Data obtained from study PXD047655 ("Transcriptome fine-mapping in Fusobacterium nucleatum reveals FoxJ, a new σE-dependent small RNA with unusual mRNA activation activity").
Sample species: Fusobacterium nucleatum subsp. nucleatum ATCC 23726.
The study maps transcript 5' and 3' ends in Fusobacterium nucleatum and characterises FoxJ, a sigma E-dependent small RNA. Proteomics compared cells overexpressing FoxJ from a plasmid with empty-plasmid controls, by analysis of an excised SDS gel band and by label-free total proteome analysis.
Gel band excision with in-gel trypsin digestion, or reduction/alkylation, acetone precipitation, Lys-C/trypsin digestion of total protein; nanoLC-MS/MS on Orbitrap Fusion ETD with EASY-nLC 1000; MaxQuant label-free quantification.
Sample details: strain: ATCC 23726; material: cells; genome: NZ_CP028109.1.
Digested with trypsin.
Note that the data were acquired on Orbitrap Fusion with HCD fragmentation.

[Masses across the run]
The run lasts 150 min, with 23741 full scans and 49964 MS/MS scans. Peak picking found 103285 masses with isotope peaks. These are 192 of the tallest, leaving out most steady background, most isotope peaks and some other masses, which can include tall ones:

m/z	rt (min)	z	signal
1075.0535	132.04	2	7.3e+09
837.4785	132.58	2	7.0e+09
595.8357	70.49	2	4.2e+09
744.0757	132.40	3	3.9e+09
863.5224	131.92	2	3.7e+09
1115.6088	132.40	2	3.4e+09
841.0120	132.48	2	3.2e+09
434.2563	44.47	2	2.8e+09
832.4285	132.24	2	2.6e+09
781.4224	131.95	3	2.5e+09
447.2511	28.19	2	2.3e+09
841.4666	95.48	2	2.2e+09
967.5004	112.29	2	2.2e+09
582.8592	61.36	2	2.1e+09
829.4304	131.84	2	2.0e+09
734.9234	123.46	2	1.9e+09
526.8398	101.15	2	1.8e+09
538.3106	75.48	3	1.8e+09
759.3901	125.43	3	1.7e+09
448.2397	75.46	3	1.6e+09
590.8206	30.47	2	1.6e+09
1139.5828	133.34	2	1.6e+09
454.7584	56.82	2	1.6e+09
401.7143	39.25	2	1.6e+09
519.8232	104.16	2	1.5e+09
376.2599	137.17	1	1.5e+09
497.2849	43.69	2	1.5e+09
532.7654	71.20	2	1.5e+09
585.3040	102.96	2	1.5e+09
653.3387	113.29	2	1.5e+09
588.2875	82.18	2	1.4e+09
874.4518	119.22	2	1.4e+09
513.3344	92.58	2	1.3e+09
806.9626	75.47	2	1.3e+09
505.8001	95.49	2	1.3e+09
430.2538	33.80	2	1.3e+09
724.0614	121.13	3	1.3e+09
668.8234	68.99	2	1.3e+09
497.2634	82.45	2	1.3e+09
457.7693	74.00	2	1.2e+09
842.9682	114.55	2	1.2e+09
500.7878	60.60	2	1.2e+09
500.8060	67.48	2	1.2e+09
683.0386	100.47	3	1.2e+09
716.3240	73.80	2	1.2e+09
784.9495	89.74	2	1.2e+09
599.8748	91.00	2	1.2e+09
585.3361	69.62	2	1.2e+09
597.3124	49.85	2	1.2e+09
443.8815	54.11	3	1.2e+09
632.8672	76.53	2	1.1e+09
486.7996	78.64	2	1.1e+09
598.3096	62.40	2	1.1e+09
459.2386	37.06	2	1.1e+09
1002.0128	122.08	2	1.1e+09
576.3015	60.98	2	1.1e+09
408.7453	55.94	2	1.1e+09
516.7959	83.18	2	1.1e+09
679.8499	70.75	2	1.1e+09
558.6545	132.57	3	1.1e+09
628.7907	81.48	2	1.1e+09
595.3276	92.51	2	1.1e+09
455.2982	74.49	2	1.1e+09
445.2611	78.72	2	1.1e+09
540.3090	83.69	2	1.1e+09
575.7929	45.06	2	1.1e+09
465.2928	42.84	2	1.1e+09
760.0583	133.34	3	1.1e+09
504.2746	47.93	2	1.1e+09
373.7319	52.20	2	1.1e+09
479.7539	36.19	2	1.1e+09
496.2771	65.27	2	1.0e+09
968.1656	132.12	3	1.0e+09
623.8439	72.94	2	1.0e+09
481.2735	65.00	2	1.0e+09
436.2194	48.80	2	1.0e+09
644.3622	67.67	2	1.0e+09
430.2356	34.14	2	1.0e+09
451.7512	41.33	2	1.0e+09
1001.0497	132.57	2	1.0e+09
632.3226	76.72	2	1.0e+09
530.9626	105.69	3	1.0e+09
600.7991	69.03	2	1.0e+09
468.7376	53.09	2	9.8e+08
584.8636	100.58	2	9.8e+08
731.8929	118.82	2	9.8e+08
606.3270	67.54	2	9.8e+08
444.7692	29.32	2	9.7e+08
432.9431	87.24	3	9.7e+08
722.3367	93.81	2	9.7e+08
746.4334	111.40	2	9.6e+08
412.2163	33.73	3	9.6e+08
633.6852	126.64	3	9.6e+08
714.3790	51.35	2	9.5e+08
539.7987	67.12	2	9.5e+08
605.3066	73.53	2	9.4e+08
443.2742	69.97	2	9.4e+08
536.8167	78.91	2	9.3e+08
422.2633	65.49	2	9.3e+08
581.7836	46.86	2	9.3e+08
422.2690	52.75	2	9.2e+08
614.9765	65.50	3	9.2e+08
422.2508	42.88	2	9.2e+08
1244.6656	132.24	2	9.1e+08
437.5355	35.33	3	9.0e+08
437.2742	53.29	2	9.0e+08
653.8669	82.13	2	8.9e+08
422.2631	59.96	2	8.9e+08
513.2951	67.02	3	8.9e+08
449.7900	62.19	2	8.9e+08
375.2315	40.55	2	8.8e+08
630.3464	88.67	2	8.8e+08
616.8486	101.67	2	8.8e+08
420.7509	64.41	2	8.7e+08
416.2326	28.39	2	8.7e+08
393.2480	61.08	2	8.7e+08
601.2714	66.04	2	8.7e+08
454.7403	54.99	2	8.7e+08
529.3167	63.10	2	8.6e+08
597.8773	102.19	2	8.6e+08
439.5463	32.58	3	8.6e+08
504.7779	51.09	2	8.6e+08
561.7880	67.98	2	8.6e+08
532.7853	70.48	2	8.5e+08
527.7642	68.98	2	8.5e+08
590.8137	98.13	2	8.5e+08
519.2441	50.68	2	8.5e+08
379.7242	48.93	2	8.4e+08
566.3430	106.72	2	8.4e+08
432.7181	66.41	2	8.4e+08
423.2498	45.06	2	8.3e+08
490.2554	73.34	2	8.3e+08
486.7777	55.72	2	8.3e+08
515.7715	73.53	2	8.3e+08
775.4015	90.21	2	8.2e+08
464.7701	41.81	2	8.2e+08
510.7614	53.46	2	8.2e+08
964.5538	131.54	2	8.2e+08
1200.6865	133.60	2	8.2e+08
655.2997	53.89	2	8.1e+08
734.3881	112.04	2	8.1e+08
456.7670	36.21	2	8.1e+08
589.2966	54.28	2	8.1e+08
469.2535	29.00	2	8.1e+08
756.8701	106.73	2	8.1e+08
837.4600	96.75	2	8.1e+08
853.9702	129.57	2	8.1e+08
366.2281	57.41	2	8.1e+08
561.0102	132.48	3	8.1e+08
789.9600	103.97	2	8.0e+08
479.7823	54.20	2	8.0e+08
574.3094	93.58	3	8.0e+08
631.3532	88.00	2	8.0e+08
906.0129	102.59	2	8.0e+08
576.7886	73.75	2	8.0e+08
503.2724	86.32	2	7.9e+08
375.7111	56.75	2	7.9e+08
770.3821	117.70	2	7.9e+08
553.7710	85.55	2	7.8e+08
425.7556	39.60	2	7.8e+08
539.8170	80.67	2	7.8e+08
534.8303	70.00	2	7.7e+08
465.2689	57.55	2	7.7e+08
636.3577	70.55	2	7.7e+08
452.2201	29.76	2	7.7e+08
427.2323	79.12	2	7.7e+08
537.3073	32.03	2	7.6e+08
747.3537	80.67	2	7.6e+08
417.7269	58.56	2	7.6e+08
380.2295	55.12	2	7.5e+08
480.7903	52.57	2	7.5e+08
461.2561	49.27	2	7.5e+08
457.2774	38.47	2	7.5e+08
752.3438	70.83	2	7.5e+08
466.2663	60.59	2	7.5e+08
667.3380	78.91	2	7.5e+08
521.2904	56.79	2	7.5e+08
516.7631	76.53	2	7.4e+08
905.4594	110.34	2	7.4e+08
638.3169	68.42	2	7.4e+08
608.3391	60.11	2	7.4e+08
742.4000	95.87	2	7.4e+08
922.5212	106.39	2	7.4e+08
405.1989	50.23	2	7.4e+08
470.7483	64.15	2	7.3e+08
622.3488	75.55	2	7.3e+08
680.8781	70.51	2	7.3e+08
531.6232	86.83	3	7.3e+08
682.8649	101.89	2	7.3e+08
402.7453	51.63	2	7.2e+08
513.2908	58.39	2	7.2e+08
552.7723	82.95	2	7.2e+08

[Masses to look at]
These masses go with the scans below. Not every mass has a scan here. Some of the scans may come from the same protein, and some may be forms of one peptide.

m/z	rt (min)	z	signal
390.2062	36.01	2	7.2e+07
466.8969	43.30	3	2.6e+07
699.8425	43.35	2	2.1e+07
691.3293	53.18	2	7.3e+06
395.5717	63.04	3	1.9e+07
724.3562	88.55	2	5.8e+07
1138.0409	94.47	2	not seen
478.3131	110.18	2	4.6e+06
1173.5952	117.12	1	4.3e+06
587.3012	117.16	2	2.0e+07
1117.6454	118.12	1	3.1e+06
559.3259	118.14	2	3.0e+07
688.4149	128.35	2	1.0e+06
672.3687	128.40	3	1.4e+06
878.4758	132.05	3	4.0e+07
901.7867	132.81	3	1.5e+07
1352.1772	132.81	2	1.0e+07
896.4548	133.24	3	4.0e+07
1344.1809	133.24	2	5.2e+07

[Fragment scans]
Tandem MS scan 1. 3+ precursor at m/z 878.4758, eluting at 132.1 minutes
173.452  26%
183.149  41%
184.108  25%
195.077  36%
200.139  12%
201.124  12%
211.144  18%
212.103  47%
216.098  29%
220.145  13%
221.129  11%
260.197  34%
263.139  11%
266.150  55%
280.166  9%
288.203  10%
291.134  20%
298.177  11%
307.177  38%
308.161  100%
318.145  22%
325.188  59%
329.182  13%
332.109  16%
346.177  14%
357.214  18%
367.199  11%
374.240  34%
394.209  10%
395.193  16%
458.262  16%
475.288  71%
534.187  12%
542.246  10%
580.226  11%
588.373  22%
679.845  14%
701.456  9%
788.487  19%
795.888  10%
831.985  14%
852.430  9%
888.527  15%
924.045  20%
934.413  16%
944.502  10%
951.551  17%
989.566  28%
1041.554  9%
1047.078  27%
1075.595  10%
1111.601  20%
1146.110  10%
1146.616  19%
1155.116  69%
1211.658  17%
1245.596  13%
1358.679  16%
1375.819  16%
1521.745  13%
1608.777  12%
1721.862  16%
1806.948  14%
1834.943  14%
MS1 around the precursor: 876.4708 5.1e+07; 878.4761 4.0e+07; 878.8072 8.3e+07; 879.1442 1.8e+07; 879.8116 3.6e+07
Fragment ions: int PL-CO (183.149), a2 (184.108), b2-NH3 (195.077), int LS (201.124), int PL (211.144), b2 (212.103), int TN (216.098), y2 (260.197), int PLS-H2O (280.166), int PLS (298.177), b3-H2O (307.177), b3-NH3 (308.161), b3 (325.188), int ITN (329.182), int SED (332.109), y3-NH3 (357.214), y3 (374.240), b4-H2O (394.209), b4-NH3 (395.193), y4-NH3 (458.262), y4 (475.288), int PLSED (542.246), y5 (588.373), y6 (701.456), y7 (788.487), y14^2 (831.985), y15^2 (888.527), y16^2 (924.045), y8 (951.551), y17^2 (989.566), y18^2 (1047.078), y19^2 (1111.601), y20-H2O^2 (1146.110), y20-H2O^2+i (1146.616), y20^2 (1155.116), y21^2 (1211.658), y12 (1375.819)
Putative peptide: NPLSEDMAIMRPTLLYSLITNIK, probability 0.99

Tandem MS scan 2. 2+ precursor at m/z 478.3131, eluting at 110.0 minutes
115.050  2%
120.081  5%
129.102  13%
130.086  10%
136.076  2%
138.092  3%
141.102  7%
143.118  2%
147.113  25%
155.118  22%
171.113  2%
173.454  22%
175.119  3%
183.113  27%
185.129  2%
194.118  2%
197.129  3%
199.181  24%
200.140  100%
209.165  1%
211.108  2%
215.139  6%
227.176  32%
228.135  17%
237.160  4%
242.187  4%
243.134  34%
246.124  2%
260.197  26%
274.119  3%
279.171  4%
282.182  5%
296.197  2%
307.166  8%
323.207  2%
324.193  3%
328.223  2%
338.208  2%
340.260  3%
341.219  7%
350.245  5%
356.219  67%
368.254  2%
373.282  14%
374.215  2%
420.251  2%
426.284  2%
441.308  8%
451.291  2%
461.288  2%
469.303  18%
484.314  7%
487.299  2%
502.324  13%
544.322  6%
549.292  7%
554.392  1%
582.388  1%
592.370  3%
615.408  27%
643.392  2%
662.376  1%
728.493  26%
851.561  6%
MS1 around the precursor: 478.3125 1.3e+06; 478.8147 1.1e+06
Fragment ions: y1-H2O (129.102), y1-NH3 (130.086), y1 (147.113), int LL-CO (199.181), a2 (200.140), b2-NH3 (211.108), int LE-CO (215.139), int LL (227.176), b2 (228.135), y2-H2O (242.187), int LE (243.134), y2 (260.197), b3-H2O (323.207), b3-NH3 (324.193), int LLE-H2O (338.208), int LLL (340.260), b3 (341.219), int LLE (356.219), y3 (373.282), int LLLE (469.303), y4-H2O (484.314), y4 (502.324), y5 (615.408), y6 (728.493)
Putative peptide: NLLLEIIK, probability 0.40 or NIILELIK, probability 0.40 or NIILELLK, probability 0.15

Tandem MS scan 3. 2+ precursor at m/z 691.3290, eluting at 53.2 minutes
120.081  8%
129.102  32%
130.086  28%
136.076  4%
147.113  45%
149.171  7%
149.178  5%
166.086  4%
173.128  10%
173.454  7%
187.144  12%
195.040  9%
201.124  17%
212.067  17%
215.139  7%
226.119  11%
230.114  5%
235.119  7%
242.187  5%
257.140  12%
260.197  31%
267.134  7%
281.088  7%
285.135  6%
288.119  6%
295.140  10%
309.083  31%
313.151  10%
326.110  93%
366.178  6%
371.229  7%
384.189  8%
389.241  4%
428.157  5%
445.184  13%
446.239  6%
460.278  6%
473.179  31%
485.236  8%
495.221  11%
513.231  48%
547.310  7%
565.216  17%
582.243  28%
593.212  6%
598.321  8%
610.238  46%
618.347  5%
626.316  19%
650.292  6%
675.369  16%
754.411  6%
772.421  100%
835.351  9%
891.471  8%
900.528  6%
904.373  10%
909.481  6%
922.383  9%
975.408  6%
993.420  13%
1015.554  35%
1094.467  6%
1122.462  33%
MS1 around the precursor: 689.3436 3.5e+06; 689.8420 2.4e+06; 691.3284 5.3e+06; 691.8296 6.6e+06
Fragment ions: F immonium (120.081), y1-H2O (129.102), y1-NH3 (130.086), y1 (147.113), b2-NH3 (195.040), b2 (212.067), int PGA (226.119), int ASA (230.114), int HP (235.119), y2-H2O (242.187), int FH-CO (257.140), y2 (260.197), int FH (285.135), int SAE (288.119), b3-NH3 (309.083), int PGAS (313.151), b3 (326.110), y3-H2O (371.229), int PGASA (384.189), y3 (389.241), a4 (445.184), y9-H2O^2 (446.239), y4 (460.278), b4 (473.179), int PGASAE (513.231), y5 (547.310), a5 (582.243), b5-NH3 (593.212), b5 (610.238), y6 (618.347), y7 (675.369), y8-H2O (754.411), y8 (772.421), b8 (835.351), y9-H2O (891.471), b9-H2O (904.373), y9 (909.481), b9 (922.383), b10-H2O (975.408), b10 (993.420), a11 (1094.467), b11 (1122.462)
Putative peptide: D(-18.01)NNFHPGASAEIK, probability 0.90

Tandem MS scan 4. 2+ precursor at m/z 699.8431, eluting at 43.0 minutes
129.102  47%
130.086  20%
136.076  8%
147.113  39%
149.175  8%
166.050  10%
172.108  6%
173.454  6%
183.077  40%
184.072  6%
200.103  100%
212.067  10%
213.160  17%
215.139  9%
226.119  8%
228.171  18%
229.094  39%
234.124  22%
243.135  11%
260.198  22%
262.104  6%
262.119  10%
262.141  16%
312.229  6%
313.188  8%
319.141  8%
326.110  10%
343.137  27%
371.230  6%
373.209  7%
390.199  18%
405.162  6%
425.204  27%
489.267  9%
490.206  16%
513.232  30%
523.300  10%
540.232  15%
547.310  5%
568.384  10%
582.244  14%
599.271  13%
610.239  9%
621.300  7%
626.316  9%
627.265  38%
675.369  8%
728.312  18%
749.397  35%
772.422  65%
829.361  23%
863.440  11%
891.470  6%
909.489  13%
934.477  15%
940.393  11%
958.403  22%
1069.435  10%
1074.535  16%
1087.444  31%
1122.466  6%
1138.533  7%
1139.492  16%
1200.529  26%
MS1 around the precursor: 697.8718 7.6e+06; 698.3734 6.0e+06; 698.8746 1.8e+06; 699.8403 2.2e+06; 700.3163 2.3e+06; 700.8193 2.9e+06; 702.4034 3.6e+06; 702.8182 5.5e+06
Fragment ions: y1-H2O (129.102), y1-NH3 (130.086), y1 (147.113), b2-NH3 (212.067), int PGA (226.119), b2 (229.094), y2 (260.198), b3-NH3 (326.110), b3 (343.137), y3-H2O (371.230), b4 (490.206), int PGASAE (513.232), y5 (547.310), a5 (599.271), b5-NH3 (610.239), b5 (627.265), y7 (675.369), y8 (772.422), y9-H2O (891.470), y9 (909.489), b11-NH3 (1122.466), b11 (1139.492)
Putative peptide: NNNFHPGASAEIK, probability 0.99
Looks chimeric with: AQIEETTSDYDK (2+), giving b2 (200.103), y2 (262.141), b3 (313.188), y3 (425.204), y4 (540.232), y6 (728.312), y7 (829.361), y8 (958.403), y9 (1087.444), y10 (1200.529)

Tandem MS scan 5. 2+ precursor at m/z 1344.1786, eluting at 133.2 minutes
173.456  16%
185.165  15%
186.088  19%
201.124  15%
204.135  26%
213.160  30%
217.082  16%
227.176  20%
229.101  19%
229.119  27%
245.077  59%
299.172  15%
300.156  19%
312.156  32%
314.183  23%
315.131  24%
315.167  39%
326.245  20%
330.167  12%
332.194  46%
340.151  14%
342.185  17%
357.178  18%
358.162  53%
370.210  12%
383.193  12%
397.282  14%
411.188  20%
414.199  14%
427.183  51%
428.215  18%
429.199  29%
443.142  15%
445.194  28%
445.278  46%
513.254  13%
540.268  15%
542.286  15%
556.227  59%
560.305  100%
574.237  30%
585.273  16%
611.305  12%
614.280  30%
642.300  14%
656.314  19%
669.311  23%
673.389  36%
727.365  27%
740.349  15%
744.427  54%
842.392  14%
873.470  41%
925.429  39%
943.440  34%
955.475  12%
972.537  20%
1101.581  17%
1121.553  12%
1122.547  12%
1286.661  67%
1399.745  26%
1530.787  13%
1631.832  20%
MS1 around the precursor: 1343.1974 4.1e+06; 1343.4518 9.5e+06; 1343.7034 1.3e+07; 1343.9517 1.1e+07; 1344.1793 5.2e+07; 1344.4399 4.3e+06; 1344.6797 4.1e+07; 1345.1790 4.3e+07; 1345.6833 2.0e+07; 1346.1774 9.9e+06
Fragment ions: int AN (186.088), int SI (201.124), y2 (204.135), b2 (217.082), int ID (229.119), int DE (245.077), int IAN (299.172), int VEA (300.156), b3-H2O (312.156), y3-H2O (314.183), int GQE (315.131), y3-NH3 (315.167), b3 (330.167), y3 (332.194), int IDE-H2O (340.151), int QEV (357.178), int IDE (358.162), int IANA (370.210), int GQEV (414.199), b4-H2O (427.183), int EIAN (428.215), int DEIA (429.199), b4 (445.194), y4 (445.278), b5-H2O (556.227), y5 (560.305), b5 (574.237), b6-H2O (669.311), y6 (673.389), b7-H2O (740.349), y7 (744.427), y8 (873.470), b9-H2O (925.429), b9 (943.440), y9 (972.537), y10 (1101.581), y12 (1286.661), y13 (1399.745), y14 (1530.787), y15 (1631.832)
Putative peptide: ESIDEIANALTMIGQEVEAIDIQGK, probability 0.99

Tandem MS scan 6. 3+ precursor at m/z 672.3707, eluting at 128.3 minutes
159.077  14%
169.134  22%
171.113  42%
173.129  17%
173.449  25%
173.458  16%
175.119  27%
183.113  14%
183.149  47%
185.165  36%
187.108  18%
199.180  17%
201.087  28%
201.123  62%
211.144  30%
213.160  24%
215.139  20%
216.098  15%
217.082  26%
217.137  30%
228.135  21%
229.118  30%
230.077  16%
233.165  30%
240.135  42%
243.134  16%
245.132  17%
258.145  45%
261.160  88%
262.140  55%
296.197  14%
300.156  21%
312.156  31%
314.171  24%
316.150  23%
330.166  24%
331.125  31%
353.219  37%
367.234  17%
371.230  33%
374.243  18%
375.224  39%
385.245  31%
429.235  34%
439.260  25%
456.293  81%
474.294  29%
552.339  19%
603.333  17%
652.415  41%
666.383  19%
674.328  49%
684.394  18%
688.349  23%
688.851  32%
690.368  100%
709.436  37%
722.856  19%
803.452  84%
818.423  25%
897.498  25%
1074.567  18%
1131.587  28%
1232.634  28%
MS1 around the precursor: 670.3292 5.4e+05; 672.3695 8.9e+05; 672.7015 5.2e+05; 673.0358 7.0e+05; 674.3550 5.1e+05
Fragment ions: b2 (171.113), int TGG (216.098), int GGD (230.077), b3-H2O (240.135), b3 (258.145), y2 (262.140), int AEV (300.156), int EVT-H2O (312.156), int IAE (314.171), int SEV (316.150), int EVT (330.166), int TGGD (331.125), b4-H2O (353.219), b4 (371.230), y3 (375.224), int SLIA (385.245), int VLSE (429.235), y4 (474.294), y5 (603.333), b7-H2O (666.383), b7 (684.394), y6 (690.368), y7 (803.452), y10 (1074.567), y11 (1131.587), y12 (1232.634)
Putative peptide: AVSLIAEVTGGDVLSEVIDK, probability 0.99

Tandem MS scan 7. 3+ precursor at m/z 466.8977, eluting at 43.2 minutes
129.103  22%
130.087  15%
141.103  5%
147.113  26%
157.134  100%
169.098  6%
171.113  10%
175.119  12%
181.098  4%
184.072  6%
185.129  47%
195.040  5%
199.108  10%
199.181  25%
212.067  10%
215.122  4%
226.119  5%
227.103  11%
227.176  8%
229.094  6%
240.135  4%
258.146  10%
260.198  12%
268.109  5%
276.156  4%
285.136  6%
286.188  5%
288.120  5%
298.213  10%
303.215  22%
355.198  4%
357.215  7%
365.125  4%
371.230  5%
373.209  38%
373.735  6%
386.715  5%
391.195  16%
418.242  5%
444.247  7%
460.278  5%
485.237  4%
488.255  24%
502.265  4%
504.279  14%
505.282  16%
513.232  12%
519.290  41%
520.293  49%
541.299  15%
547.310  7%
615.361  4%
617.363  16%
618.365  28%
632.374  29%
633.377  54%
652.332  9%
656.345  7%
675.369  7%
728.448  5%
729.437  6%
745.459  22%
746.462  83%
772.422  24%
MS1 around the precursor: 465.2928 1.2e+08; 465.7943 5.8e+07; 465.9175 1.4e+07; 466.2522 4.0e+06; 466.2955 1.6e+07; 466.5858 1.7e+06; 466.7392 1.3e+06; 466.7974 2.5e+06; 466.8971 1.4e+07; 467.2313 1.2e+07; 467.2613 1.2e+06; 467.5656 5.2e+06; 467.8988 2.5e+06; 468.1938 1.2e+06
Same neutral mass as scan 4, in a different charge state and at about the same time. Shared peaks include that scan's b2, y1, y2, y5, y7 and y8.
Fragment ions: y1-H2O (129.103), y1-NH3 (130.087), y1 (147.113), b2-NH3 (212.067), b2 (229.094), y2 (260.198), y3-H2O (371.230), y8^2 (386.715), y4 (460.278), y5 (547.310), y7 (675.369), y8 (772.422)
Putative peptide: NNNFHPGASAEIK, probability 0.90
Looks chimeric with: KEVMPAPTPAPEK (3+), giving b2 (258.146), y2 (276.156), b3 (357.215), y3 (373.209), y4 (444.247), b4 (488.255), y5 (541.299), b6 (656.345)

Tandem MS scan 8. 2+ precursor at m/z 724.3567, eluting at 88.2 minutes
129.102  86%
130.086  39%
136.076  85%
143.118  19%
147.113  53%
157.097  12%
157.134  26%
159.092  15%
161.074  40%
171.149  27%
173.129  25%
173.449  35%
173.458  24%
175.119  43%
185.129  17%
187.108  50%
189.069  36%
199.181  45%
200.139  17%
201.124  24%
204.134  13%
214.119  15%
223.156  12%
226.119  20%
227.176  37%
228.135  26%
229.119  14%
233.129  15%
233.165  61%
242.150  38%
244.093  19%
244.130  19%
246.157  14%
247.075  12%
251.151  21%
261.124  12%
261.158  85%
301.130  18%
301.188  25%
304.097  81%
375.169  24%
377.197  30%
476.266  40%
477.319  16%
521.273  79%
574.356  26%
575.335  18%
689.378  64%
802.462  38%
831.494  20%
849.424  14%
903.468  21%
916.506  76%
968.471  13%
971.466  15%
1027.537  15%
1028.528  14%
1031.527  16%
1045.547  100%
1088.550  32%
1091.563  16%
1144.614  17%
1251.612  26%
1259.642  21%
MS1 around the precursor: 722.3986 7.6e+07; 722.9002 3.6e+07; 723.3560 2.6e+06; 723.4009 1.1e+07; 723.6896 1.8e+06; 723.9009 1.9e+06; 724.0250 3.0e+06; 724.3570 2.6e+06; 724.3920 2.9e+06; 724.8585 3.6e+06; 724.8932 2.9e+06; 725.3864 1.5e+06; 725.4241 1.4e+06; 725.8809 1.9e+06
Fragment ions: a2 (161.074), y1 (175.119), b2 (189.069), y2 (246.157), b3 (304.097), y3 (377.197), y4 (476.266), y5 (575.335), y6 (689.378), y7 (802.462), y8 (916.506), y9-H2O (1027.537), y9-NH3 (1028.528), y9 (1045.547), y10 (1144.614), y11 (1259.642)
Putative peptide: GMDVENLNVVMAR, probability 0.99

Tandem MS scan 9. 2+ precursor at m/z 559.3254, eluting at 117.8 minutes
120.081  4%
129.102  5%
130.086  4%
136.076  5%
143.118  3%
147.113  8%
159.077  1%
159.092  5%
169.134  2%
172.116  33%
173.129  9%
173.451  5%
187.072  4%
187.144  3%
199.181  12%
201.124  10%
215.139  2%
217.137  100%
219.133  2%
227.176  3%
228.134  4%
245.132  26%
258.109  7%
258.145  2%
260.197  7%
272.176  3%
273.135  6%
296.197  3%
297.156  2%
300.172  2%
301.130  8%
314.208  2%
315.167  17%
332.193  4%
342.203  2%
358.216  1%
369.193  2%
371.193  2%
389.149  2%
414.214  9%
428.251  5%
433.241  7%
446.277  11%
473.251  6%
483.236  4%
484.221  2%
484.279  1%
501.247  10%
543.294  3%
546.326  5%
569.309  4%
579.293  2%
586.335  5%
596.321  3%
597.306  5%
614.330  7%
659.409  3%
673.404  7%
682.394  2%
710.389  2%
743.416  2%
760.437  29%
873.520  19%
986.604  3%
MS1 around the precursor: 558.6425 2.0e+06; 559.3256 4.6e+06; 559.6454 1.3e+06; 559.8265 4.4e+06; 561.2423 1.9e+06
Fragment ions: y1-H2O (129.102), y1-NH3 (130.086), y1 (147.113), W immonium (159.092), int IS-CO (173.129), int LI-CO (199.181), int IS (201.124), a2 (217.137), int LI (227.176), int LN (228.134), b2 (245.132), y2 (260.197), int WL-CO (272.176), int NW-CO (273.135), int LIS-H2O (296.197), int SLN-H2O (297.156), int WL (300.172), int NW (301.130), int LIS (314.208), int SLN (315.167), b3 (358.216), int LNW (414.214), int ISLN (428.251), y3 (446.277), int SLNW (501.247), y4-NH3 (543.294), y5 (673.404), y6-NH3 (743.416), y6 (760.437), y7 (873.520), y8 (986.604)
Putative peptide: MLISLNWLK, probability 0.99

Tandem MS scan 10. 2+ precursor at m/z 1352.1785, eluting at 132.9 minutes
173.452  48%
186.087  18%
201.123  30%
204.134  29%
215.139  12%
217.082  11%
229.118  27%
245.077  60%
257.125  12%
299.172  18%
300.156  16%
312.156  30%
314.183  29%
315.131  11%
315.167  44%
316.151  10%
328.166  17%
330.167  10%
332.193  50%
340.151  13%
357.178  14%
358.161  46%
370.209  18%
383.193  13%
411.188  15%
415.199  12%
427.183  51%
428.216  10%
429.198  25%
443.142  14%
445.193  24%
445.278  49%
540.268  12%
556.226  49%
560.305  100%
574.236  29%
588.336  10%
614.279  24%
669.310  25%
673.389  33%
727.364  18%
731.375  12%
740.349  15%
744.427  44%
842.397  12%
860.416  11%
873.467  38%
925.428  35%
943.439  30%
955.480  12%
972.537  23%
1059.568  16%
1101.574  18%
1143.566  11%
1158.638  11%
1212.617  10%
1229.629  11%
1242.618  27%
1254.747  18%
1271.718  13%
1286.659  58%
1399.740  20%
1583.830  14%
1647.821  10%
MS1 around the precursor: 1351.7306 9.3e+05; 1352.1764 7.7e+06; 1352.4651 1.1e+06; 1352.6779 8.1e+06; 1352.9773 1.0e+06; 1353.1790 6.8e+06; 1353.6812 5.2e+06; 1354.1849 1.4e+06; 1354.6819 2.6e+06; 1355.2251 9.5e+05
Against scan 5, the neutral mass is about 16.00 Da heavier. The peaks in common include that scan's y5, y6, y7, y8, y9, y10, y12 and y13. Moved by the same mass: scan 5's y15 to 1647.821.
Fragment ions: int AN (186.087), int SI (201.123), y2 (204.134), int LT (215.139), b2 (217.082), int ID (229.118), int DE (245.077), int ANA (257.125), int IAN (299.172), int VEA (300.156), b3-H2O (312.156), y3-H2O (314.183), int GQE (315.131), y3-NH3 (315.167), int SID (316.151), b3 (330.167), y3 (332.193), int IDE-H2O (340.151), int QEV (357.178), int IDE (358.161), int IANA (370.209), b4-H2O (427.183), int EIAN (428.216), int DEIA (429.198), b4 (445.193), y4 (445.278), b5-H2O (556.226), y5 (560.305), b5 (574.236), b6-H2O (669.310), y6 (673.389), b7-H2O (740.349), y7 (744.427), y8 (873.467), b9-H2O (925.428), b9 (943.439), y9 (972.537), y10 (1101.574), y11-NH3 (1212.617), y11 (1229.629), y12 (1286.659), y13 (1399.740), y15-CH4SO (1583.830), y15 (1647.821)
Putative peptide: ESIDEIANALTM(+15.99)IGQEVEAIDIQGK, probability 0.99

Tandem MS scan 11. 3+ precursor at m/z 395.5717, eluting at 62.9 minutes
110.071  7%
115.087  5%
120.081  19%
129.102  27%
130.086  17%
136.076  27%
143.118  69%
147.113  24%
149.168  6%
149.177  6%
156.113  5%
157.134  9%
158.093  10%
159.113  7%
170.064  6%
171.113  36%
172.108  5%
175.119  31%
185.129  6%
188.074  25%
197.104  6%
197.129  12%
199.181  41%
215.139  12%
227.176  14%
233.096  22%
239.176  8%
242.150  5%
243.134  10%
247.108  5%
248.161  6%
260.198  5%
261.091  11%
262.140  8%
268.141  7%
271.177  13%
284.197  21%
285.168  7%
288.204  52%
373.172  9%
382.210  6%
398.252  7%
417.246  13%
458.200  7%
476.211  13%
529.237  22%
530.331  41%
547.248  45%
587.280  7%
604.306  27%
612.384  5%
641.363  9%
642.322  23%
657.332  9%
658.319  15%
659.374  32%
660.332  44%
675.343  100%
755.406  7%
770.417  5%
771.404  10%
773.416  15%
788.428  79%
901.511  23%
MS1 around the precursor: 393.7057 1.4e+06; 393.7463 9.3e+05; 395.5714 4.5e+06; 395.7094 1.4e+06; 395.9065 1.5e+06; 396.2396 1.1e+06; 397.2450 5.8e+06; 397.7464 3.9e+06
Fragment ions: y1-H2O (129.102), y1-NH3 (130.086), a2 (143.118), y1 (147.113), b2 (171.113), int LAG (242.150), y2 (262.140), b3 (284.197), int AGR (285.168), y3-H2O (373.172), int LAGR (398.252), int GRED (458.200), y5-NH3 (587.280), y5 (604.306), y6-H2O (657.332), y6-NH3 (658.319), y6 (675.343), y7-H2O (770.417), y7-NH3 (771.404), y7 (788.428), y8 (901.511)
Putative peptide: IGIILAGREDK, probability 0.99

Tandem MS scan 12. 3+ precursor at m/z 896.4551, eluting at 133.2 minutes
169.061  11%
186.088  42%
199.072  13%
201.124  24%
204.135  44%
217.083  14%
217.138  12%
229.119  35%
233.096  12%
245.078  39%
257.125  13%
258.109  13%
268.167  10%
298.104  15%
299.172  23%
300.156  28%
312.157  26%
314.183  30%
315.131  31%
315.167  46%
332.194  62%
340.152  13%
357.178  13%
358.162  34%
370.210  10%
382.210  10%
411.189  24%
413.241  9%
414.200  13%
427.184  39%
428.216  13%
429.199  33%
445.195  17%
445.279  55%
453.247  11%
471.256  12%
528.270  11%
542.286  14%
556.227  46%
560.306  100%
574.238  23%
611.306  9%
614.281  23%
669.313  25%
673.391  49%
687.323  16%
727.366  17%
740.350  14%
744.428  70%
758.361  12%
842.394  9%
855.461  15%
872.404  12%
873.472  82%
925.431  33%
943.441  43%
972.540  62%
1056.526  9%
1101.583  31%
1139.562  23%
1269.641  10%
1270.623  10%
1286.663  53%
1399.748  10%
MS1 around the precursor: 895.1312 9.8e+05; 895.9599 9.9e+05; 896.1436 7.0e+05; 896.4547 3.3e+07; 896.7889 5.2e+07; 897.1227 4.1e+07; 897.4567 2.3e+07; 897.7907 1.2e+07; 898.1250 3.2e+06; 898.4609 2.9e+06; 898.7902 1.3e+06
Same neutral mass as scan 5, at another charge and at about the same time. Recurring here: scan 5's y5, y6, y7, y8, y9, y10, y12 and y13.
Fragment ions: int AN (186.088), b2-H2O (199.072), int SI (201.124), y2 (204.135), b2 (217.083), int ID (229.119), int TM (233.096), int DE (245.078), int ANA (257.125), int QE (258.109), int IAN (299.172), int VEA (300.156), b3-H2O (312.157), y3-H2O (314.183), int GQE (315.131), y3-NH3 (315.167), y3 (332.194), int IDE-H2O (340.152), int QEV (357.178), int IDE (358.162), int IANA (370.210), int VEAI (413.241), int GQEV (414.200), b4-H2O (427.184), int EIAN (428.216), int DEIA (429.199), b4 (445.195), y4 (445.279), b5-H2O (556.227), y5 (560.306), b5 (574.238), b6-H2O (669.313), y6 (673.391), b6 (687.323), b7-H2O (740.350), y7 (744.428), b7 (758.361), y8-H2O (855.461), b8 (872.404), y8 (873.472), b9-H2O (925.431), b9 (943.441), y9 (972.540), b10 (1056.526), y10 (1101.583), b11-H2O (1139.562), y12-NH3 (1269.641), y12 (1286.663), y13 (1399.748)
Putative peptide: ESIDEIANALTMIGQEVEAIDIQGK, probability 0.99

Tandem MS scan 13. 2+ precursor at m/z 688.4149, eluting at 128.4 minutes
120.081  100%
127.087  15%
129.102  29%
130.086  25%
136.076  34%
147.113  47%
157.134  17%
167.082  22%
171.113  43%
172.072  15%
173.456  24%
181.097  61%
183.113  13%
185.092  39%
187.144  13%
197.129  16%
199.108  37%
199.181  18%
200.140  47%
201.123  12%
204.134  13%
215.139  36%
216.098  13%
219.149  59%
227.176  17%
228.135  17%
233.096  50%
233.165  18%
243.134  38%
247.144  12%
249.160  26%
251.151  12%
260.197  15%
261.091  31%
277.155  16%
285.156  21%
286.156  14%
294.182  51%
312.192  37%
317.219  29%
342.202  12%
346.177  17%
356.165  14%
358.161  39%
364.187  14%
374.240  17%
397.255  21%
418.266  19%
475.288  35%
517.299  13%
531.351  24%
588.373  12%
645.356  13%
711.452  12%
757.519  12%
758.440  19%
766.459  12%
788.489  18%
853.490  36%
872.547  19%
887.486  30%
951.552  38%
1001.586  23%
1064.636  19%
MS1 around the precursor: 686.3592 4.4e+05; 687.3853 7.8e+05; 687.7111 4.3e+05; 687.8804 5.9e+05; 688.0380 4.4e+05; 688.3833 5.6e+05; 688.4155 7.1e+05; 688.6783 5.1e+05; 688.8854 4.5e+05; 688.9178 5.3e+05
Compared with scan 1, the neutral mass is about 1257.59 Da lighter. Recurring here: that scan's y2, y3, y4, y5, y7 and y8.
Fragment ions: y1-H2O (129.102), y1-NH3 (130.086), Y immonium (136.076), y1 (147.113), a2 (171.113), b2-H2O (181.097), b2 (199.108), y2 (260.197), b3-H2O (294.182), b3 (312.192), int LYS-H2O (346.177), int LYS (364.187), y3 (374.240), y4 (475.288), y5 (588.373), y7 (788.489), y8 (951.552), y9 (1064.636)
Putative peptide: PTLLYSLITNIK, probability 0.99

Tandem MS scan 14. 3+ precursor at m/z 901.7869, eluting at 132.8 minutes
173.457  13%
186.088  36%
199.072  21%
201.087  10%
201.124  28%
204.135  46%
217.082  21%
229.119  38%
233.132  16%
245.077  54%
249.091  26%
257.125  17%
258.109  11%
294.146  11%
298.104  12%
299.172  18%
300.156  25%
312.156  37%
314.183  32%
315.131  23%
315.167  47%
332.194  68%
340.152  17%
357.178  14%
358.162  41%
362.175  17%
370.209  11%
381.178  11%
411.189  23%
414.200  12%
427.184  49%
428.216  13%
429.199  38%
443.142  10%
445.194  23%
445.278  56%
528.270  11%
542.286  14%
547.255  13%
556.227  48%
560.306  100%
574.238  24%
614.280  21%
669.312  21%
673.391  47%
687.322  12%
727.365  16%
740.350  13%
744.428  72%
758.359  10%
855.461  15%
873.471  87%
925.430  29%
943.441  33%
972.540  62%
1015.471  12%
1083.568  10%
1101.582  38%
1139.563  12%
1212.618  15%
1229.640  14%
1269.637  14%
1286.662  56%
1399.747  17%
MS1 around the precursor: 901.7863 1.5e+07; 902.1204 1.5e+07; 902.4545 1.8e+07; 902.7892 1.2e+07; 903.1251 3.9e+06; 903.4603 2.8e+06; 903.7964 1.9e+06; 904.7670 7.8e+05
The same neutral mass as scan 10, at another charge and at about the same time. Recurring here: scan 10's y6, y7, y8, y9, y10, y11, y12 and y13.
Fragment ions: int AN (186.088), b2-H2O (199.072), int EA (201.087), int SI (201.124), y2 (204.135), b2 (217.082), int ID (229.119), int DE (245.077), int TM(+15.99) (249.091), int ANA (257.125), int QE (258.109), int IAN (299.172), int VEA (300.156), b3-H2O (312.156), y3-H2O (314.183), int GQE (315.131), y3-NH3 (315.167), y3 (332.194), int IDE-H2O (340.152), int QEV (357.178), int IDE (358.162), int LTM(+15.99) (362.175), int IANA (370.209), int GQEV (414.200), b4-H2O (427.184), int EIAN (428.216), int DEIA (429.199), b4 (445.194), y4 (445.278), b5-H2O (556.227), y5 (560.306), b5 (574.238), b6-H2O (669.312), y6 (673.391), b6 (687.322), b7-H2O (740.350), y7 (744.428), b7 (758.359), y8-H2O (855.461), y8 (873.471), b9-H2O (925.430), b9 (943.441), y9 (972.540), y10-H2O (1083.568), y10 (1101.582), b11-H2O (1139.563), y11-NH3 (1212.618), y11 (1229.640), y12-NH3 (1269.637), y12 (1286.662), y13 (1399.747)
Putative peptide: ESIDEIANALTM(+15.99)IGQEVEAIDIQGK, probability 0.99

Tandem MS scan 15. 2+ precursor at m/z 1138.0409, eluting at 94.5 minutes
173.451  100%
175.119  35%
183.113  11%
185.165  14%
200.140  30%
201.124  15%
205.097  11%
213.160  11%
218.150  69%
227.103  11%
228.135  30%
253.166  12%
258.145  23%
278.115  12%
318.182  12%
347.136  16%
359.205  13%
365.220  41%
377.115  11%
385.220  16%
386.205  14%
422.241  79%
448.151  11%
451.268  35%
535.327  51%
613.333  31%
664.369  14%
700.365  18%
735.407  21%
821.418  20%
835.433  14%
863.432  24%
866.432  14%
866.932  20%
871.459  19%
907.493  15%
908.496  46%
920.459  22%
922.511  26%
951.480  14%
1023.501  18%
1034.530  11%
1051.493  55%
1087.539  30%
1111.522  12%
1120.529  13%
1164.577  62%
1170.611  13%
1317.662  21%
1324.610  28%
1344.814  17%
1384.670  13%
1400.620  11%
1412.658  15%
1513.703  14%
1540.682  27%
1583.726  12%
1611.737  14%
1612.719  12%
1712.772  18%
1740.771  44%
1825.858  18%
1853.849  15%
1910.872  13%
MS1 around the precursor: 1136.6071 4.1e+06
Fragment ions: y2-H2O (200.140), y2-NH3 (201.124), int GF (205.097), y2 (218.150), b2-NH3 (253.166), int LGF (318.182), y3 (365.220), int C(+57.02)SE (377.115), b3 (385.220), y4 (422.241), int C(+57.02)SEA (448.151), y5 (535.327), b5 (613.333), y6 (664.369), b6 (700.365), y7 (735.407), a7 (835.433), b7 (863.432), b8 (920.459), y9 (951.480), a9 (1023.501), b9 (1051.493), y10 (1111.522), b10 (1164.577), b11 (1324.610), y13 (1412.658), b13 (1540.682), a15 (1712.772), b15 (1740.771), a16 (1825.858), b16 (1853.849), b17 (1910.872)
Putative peptide: IRDVESYGMLC(+57.02)SEAELGFAK, probability 0.99

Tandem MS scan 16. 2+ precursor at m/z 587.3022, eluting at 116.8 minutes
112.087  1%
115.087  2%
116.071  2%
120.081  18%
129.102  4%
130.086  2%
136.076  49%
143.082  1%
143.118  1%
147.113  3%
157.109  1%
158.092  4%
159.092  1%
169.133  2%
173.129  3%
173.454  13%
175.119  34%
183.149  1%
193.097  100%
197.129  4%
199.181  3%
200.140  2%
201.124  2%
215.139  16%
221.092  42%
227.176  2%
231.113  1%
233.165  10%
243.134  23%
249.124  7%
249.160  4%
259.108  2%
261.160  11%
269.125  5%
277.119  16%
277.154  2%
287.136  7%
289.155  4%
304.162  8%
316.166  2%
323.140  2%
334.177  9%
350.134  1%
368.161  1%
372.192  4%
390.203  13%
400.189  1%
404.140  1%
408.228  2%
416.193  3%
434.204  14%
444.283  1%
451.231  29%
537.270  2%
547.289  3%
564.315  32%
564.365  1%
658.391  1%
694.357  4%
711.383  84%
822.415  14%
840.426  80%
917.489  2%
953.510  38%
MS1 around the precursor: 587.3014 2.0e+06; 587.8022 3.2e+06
Fragment ions: R-NH3 immonium (112.087), F immonium (120.081), Y immonium (136.076), y1-H2O (157.109), y1-NH3 (158.092), y1 (175.119), a2 (193.097), int LE-CO (215.139), b2 (221.092), int FL-CO (233.165), int LE (243.134), int EF-CO (249.124), int YL-CO (249.160), int EF-H2O (259.108), int FL (261.160), int EF (277.119), int YL (277.154), y2-NH3 (287.136), y2 (304.162), b3-H2O (316.166), b3 (334.177), int LEF-H2O (372.192), int LEF (390.203), int FLF (408.228), y3-NH3 (434.204), y3 (451.231), int EFLF (537.270), y4-NH3 (547.289), y4 (564.315), y5-NH3 (694.357), y5 (711.383), y6-H2O (822.415), y6 (840.426), y7 (953.510)
Putative peptide: GYLEFLFER, probability 0.99

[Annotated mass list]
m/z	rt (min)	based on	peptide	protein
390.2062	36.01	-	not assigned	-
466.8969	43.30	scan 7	NNNFHPGASAEIK	a variant or close relative of pheT
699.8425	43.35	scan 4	NNNFHPGASAEIK	a variant or close relative of pheT
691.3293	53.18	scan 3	D(-18.01)NNFHPGASAEIK	a variant or close relative of pheT
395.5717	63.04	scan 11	IGIILAGREDK	a variant or close relative of pheT
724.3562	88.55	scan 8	GMDVENLNVVMAR	a variant or close relative of pheT
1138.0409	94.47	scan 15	IRDVESYGMLC(+57.02)SEAELGFAK	a variant or close relative of pheT
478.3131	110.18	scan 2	NLLLEIIK (I or L uncertain)	a variant or close relative of pheT
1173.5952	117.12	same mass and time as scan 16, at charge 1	GYLEFLFER	a variant or close relative of pheT
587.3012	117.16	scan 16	GYLEFLFER	a variant or close relative of pheT
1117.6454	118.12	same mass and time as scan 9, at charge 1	MLISLNWLK	pheT
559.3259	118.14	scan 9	MLISLNWLK	pheT
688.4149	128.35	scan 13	PTLLYSLITNIK	a variant or close relative of pheT
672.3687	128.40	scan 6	AVSLIAEVTGGDVLSEVIDK	a variant or close relative of pheT
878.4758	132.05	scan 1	NPLSEDMAIMRPTLLYSLITNIK	a variant or close relative of pheT
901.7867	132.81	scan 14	ESIDEIANALTM(+15.99)IGQEVEAIDIQGK	pheT
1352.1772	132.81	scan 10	ESIDEIANALTM(+15.99)IGQEVEAIDIQGK	pheT
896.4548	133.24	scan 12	ESIDEIANALTMIGQEVEAIDIQGK	pheT
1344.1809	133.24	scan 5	ESIDEIANALTMIGQEVEAIDIQGK	pheT

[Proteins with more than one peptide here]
- Scans 1, 2, 3, 4, 5, 6, 7, 8, 9, 10, 11, 12, 13, 14, 15 and 16: 12 peptides of Phenylalanine--tRNA ligase beta subunit (pheT, Q8RHB5) or of its close relatives.